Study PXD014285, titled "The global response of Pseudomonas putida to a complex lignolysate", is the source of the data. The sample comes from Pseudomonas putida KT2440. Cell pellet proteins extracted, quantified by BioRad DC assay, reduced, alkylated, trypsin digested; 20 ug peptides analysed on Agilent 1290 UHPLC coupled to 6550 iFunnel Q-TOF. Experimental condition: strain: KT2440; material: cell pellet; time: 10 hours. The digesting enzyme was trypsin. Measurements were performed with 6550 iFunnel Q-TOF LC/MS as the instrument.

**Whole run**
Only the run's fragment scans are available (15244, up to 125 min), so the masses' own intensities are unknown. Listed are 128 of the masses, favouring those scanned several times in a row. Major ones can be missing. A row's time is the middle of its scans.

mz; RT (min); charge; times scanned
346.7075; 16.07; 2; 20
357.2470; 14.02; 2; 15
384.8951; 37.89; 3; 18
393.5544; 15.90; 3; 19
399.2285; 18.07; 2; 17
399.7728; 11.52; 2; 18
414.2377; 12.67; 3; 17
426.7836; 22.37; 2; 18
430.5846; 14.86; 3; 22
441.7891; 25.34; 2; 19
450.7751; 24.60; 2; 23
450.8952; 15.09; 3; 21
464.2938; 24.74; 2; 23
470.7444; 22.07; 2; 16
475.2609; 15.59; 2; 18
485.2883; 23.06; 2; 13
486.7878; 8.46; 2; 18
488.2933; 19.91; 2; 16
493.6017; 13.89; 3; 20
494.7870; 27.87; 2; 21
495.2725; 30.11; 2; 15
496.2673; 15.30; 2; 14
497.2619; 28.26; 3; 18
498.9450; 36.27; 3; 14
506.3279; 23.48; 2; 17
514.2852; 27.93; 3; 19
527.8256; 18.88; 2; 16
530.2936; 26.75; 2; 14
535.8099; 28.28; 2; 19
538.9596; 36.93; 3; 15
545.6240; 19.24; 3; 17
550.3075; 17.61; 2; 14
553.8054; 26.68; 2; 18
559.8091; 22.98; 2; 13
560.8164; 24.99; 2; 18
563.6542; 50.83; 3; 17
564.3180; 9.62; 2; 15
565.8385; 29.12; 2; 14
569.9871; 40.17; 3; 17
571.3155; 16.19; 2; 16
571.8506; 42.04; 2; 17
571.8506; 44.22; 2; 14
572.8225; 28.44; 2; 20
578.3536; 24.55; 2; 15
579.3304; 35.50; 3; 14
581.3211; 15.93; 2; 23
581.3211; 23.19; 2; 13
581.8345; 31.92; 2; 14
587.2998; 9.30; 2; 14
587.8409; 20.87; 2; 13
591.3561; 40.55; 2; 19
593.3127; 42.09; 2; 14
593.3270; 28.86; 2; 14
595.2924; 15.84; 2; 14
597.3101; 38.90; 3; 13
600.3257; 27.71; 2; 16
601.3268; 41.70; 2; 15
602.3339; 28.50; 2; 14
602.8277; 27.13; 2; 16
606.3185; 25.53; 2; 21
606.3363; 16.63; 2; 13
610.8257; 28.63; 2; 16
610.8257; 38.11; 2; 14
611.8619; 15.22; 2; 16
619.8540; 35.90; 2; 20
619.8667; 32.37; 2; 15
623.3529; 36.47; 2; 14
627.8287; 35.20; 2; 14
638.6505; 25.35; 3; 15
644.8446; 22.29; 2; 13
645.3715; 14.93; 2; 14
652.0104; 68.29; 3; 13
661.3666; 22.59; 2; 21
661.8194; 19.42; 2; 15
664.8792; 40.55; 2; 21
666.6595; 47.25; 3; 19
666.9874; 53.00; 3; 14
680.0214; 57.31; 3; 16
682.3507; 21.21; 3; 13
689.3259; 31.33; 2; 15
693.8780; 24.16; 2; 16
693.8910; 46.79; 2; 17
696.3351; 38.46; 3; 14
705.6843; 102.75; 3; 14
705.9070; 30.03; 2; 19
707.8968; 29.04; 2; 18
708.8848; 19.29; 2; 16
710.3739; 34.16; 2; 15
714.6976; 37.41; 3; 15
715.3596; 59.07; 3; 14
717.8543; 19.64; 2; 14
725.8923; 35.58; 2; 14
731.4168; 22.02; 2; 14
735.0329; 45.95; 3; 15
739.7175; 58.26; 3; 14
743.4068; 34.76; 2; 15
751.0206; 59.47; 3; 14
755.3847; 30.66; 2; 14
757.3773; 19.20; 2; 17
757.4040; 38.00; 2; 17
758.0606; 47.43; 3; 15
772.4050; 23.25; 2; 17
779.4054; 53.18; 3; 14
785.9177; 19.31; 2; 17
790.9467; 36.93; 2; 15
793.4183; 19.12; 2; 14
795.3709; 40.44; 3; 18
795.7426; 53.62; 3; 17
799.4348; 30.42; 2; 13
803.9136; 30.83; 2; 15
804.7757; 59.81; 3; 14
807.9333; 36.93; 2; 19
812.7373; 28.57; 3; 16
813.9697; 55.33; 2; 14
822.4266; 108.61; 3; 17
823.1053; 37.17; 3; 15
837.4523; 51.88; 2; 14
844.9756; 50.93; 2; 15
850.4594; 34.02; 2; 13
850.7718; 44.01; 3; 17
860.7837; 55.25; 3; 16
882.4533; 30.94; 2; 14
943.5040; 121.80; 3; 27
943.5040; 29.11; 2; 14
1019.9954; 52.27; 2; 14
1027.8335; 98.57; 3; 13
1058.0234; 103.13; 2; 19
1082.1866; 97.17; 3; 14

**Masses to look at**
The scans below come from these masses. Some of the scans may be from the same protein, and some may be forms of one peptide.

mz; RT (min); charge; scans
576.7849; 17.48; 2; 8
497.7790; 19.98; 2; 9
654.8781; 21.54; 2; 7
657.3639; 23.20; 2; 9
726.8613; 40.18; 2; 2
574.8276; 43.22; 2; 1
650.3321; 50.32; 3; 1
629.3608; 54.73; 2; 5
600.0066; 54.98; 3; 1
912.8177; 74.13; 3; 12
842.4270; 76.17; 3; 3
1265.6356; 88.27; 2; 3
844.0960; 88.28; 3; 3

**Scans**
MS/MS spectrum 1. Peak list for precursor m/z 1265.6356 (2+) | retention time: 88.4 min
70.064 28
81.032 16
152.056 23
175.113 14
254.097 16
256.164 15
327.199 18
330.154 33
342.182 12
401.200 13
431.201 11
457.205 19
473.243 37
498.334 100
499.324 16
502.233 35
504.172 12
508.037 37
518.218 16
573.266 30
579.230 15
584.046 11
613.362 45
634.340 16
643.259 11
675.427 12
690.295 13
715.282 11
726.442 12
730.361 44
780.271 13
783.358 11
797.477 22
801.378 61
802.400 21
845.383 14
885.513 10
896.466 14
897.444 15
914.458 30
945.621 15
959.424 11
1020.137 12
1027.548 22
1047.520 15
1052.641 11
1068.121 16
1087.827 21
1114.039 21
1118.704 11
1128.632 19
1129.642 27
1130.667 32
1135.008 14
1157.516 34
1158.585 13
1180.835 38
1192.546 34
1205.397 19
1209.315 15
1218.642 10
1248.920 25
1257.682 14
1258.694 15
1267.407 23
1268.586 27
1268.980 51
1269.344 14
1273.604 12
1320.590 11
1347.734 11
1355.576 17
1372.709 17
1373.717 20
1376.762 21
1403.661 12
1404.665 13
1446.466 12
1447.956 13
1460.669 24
Sequences that fit:
#1 ALAMDADILLMDEPFSALDPLIR - 99%
From: Choline / betaine / carnitine ABC transporter-ATP binding subunit (cbcV, Q88R40)
Explained peaks: 498.334 y4, 613.362 y5, 726.442 y6, 797.477 y7, 1128.632 y10, 1257.682 y11, 1372.709 y12, 256.164 b3, 502.233 b5, 573.266 b6, 801.378 b8, 914.458 b9, 1027.548 b10, 1158.585 b11, 1273.604 b12, 783.358 b8-H2O, 896.466 b9-H2O, 473.243 LLMD internal, 70.064 imm P, 1129.642 y10 isotope, 1258.694 y11 isotope, 1373.717 y12 isotope

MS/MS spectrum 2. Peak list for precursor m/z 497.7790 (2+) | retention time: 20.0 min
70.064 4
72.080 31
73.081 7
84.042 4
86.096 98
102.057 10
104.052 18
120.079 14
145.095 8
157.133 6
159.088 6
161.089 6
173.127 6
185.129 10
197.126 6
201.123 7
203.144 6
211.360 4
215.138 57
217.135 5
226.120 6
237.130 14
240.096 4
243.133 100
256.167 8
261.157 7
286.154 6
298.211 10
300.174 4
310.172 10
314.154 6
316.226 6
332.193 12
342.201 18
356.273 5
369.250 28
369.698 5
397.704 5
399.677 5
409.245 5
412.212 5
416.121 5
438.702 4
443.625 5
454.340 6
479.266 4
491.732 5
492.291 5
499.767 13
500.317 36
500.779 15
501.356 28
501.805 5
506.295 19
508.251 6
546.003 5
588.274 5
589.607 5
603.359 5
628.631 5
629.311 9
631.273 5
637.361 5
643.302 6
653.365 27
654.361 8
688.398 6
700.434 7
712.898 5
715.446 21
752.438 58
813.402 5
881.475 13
Sequences that fit:
#1 LEVFPVYK - 99%
From: Carbamoyl phosphate synthase large chain (carB, Q88DU6)
Explained peaks: 310.172 y2, 409.245 y3, 506.295 y4, 653.365 y5, 752.438 y6, 881.475 y7, 243.133 b2, 342.201 b3, 215.138 a2, 197.126 PV internal, 70.064 imm P, 72.080 imm V, 86.096 imm L/I, 120.079 imm F

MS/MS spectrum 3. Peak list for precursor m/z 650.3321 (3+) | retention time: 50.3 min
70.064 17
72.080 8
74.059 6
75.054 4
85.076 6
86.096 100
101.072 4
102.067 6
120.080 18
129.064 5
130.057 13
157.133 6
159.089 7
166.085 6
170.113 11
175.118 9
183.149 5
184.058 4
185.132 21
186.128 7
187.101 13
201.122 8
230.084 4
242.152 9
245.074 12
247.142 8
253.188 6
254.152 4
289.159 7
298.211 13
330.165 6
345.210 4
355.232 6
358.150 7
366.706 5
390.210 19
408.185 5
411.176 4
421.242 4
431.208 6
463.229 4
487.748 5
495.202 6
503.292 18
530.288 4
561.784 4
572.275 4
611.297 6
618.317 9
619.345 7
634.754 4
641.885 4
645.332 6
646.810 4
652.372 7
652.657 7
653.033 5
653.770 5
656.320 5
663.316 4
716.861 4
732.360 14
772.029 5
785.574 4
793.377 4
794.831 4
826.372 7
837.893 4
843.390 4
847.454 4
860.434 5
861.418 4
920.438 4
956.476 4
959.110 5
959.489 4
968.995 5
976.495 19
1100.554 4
Sequences that fit:
#1 LAIGYTLDELQNDITGGR - 99%
From: Carbamoyl phosphate synthase large chain (carB, Q88DU6)
Explained peaks: 175.118 y1, 289.159 y3, 390.210 y4, 503.292 y5, 618.317 y6, 732.360 y7, 860.434 y8, 185.132 b2, 298.211 b3, 355.232 b4, 619.345 b6, 847.454 b8, 976.495 b9, 843.390 y8-NH3, 956.476 y9-NH3, 157.133 a2, 245.074 DE internal, 330.165 TLD internal, 74.059 imm T, 86.096 imm L/I, 101.072 imm Q

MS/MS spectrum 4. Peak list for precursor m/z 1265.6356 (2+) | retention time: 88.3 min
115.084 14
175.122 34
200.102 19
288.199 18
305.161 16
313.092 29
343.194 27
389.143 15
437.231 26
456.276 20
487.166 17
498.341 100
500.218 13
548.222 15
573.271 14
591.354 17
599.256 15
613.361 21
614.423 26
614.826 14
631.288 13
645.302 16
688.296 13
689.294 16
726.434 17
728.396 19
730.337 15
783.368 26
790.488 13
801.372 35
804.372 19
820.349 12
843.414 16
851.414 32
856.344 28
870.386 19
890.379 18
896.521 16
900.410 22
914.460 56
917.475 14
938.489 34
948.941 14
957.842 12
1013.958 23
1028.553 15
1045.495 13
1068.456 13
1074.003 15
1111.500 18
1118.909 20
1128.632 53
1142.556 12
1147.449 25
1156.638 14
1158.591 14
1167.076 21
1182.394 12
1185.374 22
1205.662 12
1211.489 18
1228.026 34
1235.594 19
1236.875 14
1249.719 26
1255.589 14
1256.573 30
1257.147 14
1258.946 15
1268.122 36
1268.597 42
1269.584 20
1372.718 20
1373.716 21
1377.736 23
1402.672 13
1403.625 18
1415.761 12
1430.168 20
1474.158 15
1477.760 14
Same precursor as scan 1 and at about the same time. Shared peaks include scan 1's b6, b8, b9, b11, y4, y5, y10 and y12.
Sequences that fit:
#1 ALAMDADILLMDEPFSALDPLIR - 90%
From: Choline / betaine / carnitine ABC transporter-ATP binding subunit (cbcV, Q88R40)
Explained peaks: 288.199 y2, 498.341 y4, 613.361 y5, 1128.632 y10, 1372.718 y12, 573.271 b6, 688.296 b7, 801.372 b8, 914.460 b9, 1158.591 b11, 1402.672 b13, 783.368 b8-H2O, 1255.589 b12-H2O, 1257.147 prec-NH3++, 1373.716 y12 isotope

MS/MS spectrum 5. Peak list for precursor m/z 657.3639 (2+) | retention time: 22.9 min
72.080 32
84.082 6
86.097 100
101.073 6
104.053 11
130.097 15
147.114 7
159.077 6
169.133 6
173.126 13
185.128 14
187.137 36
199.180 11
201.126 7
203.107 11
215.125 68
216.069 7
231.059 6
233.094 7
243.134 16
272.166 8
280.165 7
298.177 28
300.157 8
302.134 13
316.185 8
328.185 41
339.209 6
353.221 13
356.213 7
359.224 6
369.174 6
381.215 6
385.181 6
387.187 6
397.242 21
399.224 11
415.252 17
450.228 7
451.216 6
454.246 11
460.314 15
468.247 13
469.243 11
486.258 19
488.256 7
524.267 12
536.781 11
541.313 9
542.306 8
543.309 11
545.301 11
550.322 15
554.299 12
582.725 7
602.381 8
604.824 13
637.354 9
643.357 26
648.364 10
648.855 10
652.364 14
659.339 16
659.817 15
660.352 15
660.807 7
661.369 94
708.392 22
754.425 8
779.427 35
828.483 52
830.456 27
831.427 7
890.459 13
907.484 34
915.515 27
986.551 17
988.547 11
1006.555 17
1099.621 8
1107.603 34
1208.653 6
Sequences that fit:
#1 VDLASPEAASILK - 99%
From: Carbamoyl phosphate synthase large chain (carB, Q88DU6)
Explained peaks: 147.114 y1, 460.314 y4, 602.381 y6, 828.483 y8, 915.515 y9, 986.551 y10, 1099.621 y11, 550.322 y11++, 328.185 b3, 399.224 b4, 486.258 b5, 541.313 y11-H2O++, 381.215 b4-H2O, 468.247 b5-H2O, 648.364 prec-H2O++, 648.855 prec-NH3++, 300.157 DLA internal, 369.174 PEAA internal, 387.187 DLAS internal, 72.080 imm V, 84.082 imm K-NH3, 86.097 imm L/I

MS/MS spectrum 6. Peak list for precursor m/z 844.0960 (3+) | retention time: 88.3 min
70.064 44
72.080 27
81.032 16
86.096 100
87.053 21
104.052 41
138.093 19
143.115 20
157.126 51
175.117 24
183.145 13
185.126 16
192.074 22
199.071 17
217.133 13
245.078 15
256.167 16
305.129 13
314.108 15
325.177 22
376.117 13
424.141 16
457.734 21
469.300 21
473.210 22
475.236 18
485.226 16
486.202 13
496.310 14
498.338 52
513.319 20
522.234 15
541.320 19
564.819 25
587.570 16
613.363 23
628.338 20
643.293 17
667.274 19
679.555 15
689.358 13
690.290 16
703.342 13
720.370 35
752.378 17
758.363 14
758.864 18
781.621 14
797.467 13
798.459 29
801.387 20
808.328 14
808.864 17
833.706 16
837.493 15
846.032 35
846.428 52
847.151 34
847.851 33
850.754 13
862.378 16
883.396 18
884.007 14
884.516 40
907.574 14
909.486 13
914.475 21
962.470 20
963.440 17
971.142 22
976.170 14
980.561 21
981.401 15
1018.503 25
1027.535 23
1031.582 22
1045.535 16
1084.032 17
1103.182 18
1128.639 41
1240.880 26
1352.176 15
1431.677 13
Same neutral mass as scan 1, in a different charge state and at about the same time. Shared peaks include scan 1's b3, b8, b9, b10, y4, y5 and y10.
Sequences that fit:
#1 ALAMDADILLMDEPFSALDPLIR - 99%
From: Choline / betaine / carnitine ABC transporter-ATP binding subunit (cbcV, Q88R40)
Explained peaks: 175.117 y1, 498.338 y4, 613.363 y5, 884.516 y8, 1031.582 y9, 1128.639 y10, 564.819 y10++, 752.378 y13++, 185.126 b2, 256.167 b3, 801.387 b8, 914.475 b9, 1027.535 b10, 376.117 MDE internal, 70.064 imm P, 86.096 imm L/I, 104.052 imm M

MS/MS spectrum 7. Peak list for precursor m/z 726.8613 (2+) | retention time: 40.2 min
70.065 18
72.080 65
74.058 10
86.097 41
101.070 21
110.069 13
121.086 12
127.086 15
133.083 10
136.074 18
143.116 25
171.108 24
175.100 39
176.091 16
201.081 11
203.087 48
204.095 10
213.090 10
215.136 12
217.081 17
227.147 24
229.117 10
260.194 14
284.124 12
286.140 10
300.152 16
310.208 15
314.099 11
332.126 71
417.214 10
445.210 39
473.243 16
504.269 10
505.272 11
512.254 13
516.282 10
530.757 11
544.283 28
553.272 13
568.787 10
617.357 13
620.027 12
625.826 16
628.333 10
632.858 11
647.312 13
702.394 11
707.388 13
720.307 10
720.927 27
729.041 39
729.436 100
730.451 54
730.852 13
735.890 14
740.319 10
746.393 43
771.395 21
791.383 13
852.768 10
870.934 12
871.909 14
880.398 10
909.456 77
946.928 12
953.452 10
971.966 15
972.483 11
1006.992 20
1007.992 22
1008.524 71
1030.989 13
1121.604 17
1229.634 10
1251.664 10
Sequences that fit:
#1 AMEIVYELDELK - 99%
From: Carbamoyl phosphate synthase large chain (carB, Q88DU6)
Explained peaks: 260.194 y2, 504.269 y4, 617.357 y5, 746.393 y6, 909.456 y7, 1008.524 y8, 1121.604 y9, 625.826 y10++, 203.087 b2, 332.126 b3, 445.210 b4, 544.283 b5, 417.214 a4, 516.282 a5, 473.243 MEIV internal, 72.080 imm V, 86.097 imm L/I, 136.074 imm Y

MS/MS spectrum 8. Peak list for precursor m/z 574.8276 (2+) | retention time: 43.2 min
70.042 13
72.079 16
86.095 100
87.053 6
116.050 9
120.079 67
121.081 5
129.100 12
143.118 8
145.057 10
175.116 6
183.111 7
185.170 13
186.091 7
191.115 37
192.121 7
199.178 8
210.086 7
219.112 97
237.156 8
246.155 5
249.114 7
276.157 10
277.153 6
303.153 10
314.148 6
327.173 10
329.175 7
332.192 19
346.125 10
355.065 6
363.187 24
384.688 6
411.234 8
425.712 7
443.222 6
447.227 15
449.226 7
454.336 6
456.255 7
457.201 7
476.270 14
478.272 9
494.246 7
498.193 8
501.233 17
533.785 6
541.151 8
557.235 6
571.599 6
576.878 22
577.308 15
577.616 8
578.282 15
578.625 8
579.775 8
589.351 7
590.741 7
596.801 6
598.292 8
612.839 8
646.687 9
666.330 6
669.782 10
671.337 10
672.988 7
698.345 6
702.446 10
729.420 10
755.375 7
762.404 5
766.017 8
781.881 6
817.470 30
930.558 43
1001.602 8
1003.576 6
Sequences that fit:
#1 FALDLLLSEK - 99%
From: Glutamate-pyruvate aminotransferase AlaA (alaA, Q88LQ7)
Explained peaks: 276.157 y2, 363.187 y3, 476.270 y4, 589.351 y5, 702.446 y6, 817.470 y7, 930.558 y8, 1001.602 y9, 219.112 b2, 332.192 b3, 447.227 b4, 191.115 a2, 86.095 imm L/I, 120.079 imm F, 121.081 imm F isotope, 192.121 a2 isotope

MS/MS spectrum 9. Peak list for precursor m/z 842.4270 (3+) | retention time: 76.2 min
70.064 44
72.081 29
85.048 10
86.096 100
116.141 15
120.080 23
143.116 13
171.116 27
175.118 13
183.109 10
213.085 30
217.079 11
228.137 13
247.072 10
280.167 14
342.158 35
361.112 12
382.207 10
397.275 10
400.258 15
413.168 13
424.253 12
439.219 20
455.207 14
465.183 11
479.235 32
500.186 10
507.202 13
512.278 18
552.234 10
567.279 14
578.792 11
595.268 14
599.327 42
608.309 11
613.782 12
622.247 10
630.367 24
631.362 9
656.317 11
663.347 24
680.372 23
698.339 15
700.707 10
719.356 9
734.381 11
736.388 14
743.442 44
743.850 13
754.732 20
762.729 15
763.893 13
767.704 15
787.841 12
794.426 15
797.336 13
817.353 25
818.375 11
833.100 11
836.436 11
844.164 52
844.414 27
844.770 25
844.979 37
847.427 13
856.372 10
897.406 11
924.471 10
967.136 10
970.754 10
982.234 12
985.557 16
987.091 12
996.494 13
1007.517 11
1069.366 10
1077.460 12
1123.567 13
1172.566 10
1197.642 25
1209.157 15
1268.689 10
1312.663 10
Sequences that fit:
#1 LNIGNPAPFGFEAPDEILQDVIR - 90%
From: Glutamate-pyruvate aminotransferase AlaA (alaA, Q88LQ7)
Explained peaks: 175.118 y1, 630.367 y5, 743.442 y6, 985.557 y8, 1197.642 y10, 599.327 y10++, 1268.689 y11, 1007.517 y18++, 228.137 b2, 512.278 b5, 680.372 b7, 763.893 y13-H2O++, 663.347 b7-NH3, 836.436 prec-H2O+++, 382.207 IGNP internal, 413.168 EAPD internal, 70.064 imm P, 72.081 imm V, 86.096 imm L/I, 120.080 imm F

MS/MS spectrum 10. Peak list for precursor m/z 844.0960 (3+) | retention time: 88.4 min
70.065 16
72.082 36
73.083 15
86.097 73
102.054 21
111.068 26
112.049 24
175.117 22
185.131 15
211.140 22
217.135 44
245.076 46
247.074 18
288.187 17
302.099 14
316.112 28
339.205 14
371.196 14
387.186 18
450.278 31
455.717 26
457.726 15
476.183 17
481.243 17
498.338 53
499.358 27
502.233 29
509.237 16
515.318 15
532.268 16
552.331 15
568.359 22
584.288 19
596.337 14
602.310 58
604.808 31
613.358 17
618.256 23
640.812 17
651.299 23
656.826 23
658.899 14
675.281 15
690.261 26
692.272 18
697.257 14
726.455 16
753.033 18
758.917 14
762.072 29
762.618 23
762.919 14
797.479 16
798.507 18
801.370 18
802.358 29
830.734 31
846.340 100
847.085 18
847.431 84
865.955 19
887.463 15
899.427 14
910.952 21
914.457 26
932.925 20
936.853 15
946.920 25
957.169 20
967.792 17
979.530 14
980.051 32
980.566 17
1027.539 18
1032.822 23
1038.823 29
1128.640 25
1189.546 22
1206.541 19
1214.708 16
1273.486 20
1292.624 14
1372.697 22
Same precursor as scan 6 and at about the same time. Recurring here: that scan's b2, b8, b9, b10, y1, y4, y5 and y10.
Sequences that fit:
#1 ALAMDADILLMDEPFSALDPLIR - 99%
From: Choline / betaine / carnitine ABC transporter-ATP binding subunit (cbcV, Q88R40)
Explained peaks: 175.117 y1, 498.338 y4, 613.358 y5, 726.455 y6, 797.479 y7, 1128.640 y10, 1372.697 y12, 979.530 y17++, 185.131 b2, 502.233 b5, 801.370 b8, 914.457 b9, 1027.539 b10, 596.337 y5-NH3, 70.065 imm P, 86.097 imm L/I, 102.054 imm E

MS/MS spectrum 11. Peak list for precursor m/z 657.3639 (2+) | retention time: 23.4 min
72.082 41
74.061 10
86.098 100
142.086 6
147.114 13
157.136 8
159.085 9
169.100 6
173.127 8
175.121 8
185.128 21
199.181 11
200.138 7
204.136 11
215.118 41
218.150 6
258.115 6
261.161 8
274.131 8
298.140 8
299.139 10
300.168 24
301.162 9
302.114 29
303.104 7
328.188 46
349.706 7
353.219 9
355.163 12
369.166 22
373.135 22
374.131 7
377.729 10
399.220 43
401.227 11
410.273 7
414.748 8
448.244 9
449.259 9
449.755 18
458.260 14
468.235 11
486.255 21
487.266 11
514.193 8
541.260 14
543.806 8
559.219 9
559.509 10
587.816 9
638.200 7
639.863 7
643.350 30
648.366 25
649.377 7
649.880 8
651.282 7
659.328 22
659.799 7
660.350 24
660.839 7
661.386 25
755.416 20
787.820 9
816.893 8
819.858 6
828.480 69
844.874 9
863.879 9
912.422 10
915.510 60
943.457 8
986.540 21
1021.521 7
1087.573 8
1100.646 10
Same precursor as scan 5 and at about the same time. Recurring here: scan 5's b3, b4, b5, y1, y8, y9 and y10.
Sequences that fit:
#1 VDLASPEAASILK - 90%
From: Carbamoyl phosphate synthase large chain (carB, Q88DU6)
Explained peaks: 147.114 y1, 828.480 y8, 414.748 y8++, 915.510 y9, 458.260 y9++, 986.540 y10, 328.188 b3, 399.220 b4, 486.255 b5, 449.259 y9-H2O++, 449.755 y9-NH3++, 648.366 prec-H2O++, 185.128 LA internal, 298.140 PEA internal, 72.082 imm V, 86.098 imm L/I

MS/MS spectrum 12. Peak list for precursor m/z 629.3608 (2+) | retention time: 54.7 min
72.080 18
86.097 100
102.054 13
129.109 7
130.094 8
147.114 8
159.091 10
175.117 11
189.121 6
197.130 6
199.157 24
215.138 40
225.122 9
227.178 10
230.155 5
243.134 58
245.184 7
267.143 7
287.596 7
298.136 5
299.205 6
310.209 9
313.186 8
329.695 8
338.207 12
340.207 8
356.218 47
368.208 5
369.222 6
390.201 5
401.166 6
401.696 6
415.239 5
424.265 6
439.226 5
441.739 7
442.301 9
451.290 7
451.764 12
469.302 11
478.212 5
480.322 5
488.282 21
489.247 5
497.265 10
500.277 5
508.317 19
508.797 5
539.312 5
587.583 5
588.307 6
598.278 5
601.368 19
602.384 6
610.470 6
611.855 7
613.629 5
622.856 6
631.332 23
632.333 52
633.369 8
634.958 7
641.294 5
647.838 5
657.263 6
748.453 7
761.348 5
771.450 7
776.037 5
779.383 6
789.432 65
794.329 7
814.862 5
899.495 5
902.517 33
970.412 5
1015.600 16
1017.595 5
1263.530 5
Sequences that fit:
#1 ELLLGMLELAR - 50%
#2 ELLLGMLEIAR - 50%
Mass alone cannot separate the I and L versions.
From: Glutamate-pyruvate aminotransferase AlaA (alaA, Q88LQ7)
Explained peaks under the best match: 175.117 y1, 488.282 y4, 601.368 y5, 789.432 y7, 902.517 y8, 451.764 y8++, 1015.600 y9, 243.134 b2, 356.218 b3, 469.302 b4, 899.495 b8, 225.122 b2-H2O, 338.207 b3-H2O, 451.290 b4-H2O, 508.317 b5-H2O, 102.054 a1, 215.138 a2, 227.178 LL internal, 415.239 LLGM internal, 86.097 imm L/I

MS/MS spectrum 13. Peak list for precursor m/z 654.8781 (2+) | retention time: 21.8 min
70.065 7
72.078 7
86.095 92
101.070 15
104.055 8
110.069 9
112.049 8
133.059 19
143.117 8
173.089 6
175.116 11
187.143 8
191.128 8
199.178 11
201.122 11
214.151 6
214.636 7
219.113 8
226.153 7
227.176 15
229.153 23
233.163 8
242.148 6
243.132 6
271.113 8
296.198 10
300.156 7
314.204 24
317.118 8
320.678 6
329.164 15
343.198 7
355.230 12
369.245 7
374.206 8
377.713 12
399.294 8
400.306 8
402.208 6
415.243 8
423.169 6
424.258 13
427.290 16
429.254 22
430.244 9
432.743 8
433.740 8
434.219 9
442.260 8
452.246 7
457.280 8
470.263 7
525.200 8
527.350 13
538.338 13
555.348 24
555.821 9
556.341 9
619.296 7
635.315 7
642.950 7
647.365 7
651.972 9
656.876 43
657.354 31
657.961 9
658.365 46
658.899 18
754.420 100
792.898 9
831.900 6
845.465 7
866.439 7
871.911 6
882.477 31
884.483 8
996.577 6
Sequences that fit:
#1 LSLLQPPNATVR - 90%
From: Carbamoyl phosphate synthase large chain (carB, Q88DU6)
Explained peaks: 175.116 y1, 754.420 y7, 377.713 y7++, 882.477 y8, 201.122 b2, 314.204 b3, 427.290 b4, 555.348 b5, 296.198 b3-H2O, 399.294 a4, 527.350 a5, 355.230 LLQ internal, 70.065 imm P, 86.095 imm L/I, 101.070 imm Q

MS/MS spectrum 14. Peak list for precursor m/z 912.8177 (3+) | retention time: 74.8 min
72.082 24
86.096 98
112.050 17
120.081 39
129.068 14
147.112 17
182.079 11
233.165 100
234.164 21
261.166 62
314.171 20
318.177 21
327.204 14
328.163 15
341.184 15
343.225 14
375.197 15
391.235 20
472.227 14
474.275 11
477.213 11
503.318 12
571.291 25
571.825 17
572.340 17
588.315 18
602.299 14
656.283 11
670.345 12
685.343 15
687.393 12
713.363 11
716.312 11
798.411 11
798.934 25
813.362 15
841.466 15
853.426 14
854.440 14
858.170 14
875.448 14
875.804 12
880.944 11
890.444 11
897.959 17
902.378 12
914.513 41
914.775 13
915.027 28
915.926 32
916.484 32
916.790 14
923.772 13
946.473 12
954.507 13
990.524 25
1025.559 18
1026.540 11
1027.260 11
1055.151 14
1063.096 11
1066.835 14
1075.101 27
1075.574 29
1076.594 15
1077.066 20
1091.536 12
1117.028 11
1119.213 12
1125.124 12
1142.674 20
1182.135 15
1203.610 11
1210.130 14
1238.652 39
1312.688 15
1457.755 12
Sequences that fit:
#1 IFGGNVVAAISHLGEEPSINDLIGSVK - 90%
From: ATP synthase gamma chain (atpG, Q88BX3)
Explained peaks: 147.112 y1, 503.318 y5, 571.825 y11++, 1457.755 y14, 854.440 y16++, 897.959 y17++, 954.507 y18++, 1025.559 y20++, 1210.130 y24++, 1238.652 y25++, 318.177 b3, 375.197 b4, 588.315 b6, 687.393 b7, 472.227 b5-NH3, 571.291 b6-NH3, 670.345 b7-NH3, 880.944 b18-H2O++, 233.165 a2, 328.163 GGNV internal, 72.082 imm V, 86.096 imm L/I, 120.081 imm F

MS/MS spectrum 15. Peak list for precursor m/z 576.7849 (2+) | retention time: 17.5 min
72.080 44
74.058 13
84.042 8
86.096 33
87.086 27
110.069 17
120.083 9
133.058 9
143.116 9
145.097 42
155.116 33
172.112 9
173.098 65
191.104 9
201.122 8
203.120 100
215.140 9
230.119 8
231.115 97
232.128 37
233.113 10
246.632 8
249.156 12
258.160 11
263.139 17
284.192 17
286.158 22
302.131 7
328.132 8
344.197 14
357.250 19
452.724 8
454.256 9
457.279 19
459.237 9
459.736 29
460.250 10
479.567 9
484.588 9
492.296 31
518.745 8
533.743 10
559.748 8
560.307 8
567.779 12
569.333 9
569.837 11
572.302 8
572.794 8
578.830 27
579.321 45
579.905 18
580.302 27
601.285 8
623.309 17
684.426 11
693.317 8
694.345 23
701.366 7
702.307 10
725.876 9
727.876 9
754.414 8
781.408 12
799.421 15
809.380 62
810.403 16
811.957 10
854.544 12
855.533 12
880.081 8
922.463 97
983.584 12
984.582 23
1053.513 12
Sequences that fit:
#1 VMLDAYLDGR - 99%
From: ATP synthase gamma chain (atpG, Q88BX3)
Explained peaks: 460.250 y4, 623.309 y5, 694.345 y6, 809.380 y7, 922.463 y8, 1053.513 y9, 231.115 b2, 344.197 b3, 693.317 b6, 452.724 y8-H2O++, 518.745 y9-NH3++, 203.120 a2, 567.779 prec-H2O++, 72.080 imm V, 86.096 imm L/I

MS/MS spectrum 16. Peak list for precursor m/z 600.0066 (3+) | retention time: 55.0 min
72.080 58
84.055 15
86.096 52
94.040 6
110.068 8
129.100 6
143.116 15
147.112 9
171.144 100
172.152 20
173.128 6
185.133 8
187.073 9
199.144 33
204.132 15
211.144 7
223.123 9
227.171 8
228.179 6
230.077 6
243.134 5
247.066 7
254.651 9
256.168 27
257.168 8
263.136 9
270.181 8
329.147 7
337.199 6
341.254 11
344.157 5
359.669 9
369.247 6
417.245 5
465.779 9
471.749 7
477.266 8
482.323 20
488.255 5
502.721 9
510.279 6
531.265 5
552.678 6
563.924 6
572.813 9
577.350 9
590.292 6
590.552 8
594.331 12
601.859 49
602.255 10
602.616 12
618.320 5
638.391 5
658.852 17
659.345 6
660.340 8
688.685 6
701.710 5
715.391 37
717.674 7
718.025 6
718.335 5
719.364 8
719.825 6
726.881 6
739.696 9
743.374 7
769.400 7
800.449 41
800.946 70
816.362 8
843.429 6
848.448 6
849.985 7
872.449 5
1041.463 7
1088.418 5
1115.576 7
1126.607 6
Sequences that fit:
#1 VVGILGDTELYHALLGK - 99%
From: Choline / betaine / carnitine ABC transporter-ATP binding subunit (cbcV, Q88R40)
Explained peaks: 147.112 y1, 204.132 y2, 638.391 y6, 572.813 y10++, 658.852 y12++, 715.391 y13++, 800.449 y15++, 849.985 y16++, 199.144 b2, 256.168 b3, 369.247 b4, 1126.607 y10-H2O, 341.254 a4, 594.331 prec-NH3+++, 270.181 VGI internal, 72.080 imm V, 86.096 imm L/I, 110.068 imm H, 800.946 y15++ isotope

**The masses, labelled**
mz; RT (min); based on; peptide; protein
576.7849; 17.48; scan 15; VMLDAYLDGR; atpG
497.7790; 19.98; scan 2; LEVFPVYK; carB
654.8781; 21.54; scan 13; LSLLQPPNATVR; carB
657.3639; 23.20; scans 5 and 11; VDLASPEAASILK; carB
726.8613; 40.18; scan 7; AMEIVYELDELK; carB
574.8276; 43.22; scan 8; FALDLLLSEK; alaA
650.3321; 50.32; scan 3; LAIGYTLDELQNDITGGR; carB
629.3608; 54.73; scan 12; ELLLGMLELAR (I or L uncertain); alaA
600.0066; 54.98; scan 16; VVGILGDTELYHALLGK; cbcV
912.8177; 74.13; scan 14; IFGGNVVAAISHLGEEPSINDLIGSVK; atpG
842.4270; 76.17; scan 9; LNIGNPAPFGFEAPDEILQDVIR; alaA
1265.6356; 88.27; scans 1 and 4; ALAMDADILLMDEPFSALDPLIR; cbcV
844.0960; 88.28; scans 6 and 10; ALAMDADILLMDEPFSALDPLIR; cbcV

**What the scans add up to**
- Scans 1, 4, 6, 10 and 16: 2 peptides of Choline / betaine / carnitine ABC transporter-ATP binding subunit (cbcV, Q88R40). These scans cover residues 181-203 and 373-389 of its 392 residues.
- Scans 2, 3, 5, 7, 11 and 13: 5 peptides of Carbamoyl phosphate synthase large chain (carB, Q88DU6). These scans cover residues 326-343, 413-425, 520-527, 684-695 and 723-734 of its 1073 residues.
- Scans 8, 9 and 12: 3 peptides of Glutamate-pyruvate aminotransferase AlaA (alaA, Q88LQ7). These scans cover residues 37-59, 187-197 and 350-359 of its 403 residues.
- Scans 14 and 15: 2 peptides of ATP synthase gamma chain (atpG, Q88BX3). These scans cover residues 128-164 of its 286 residues.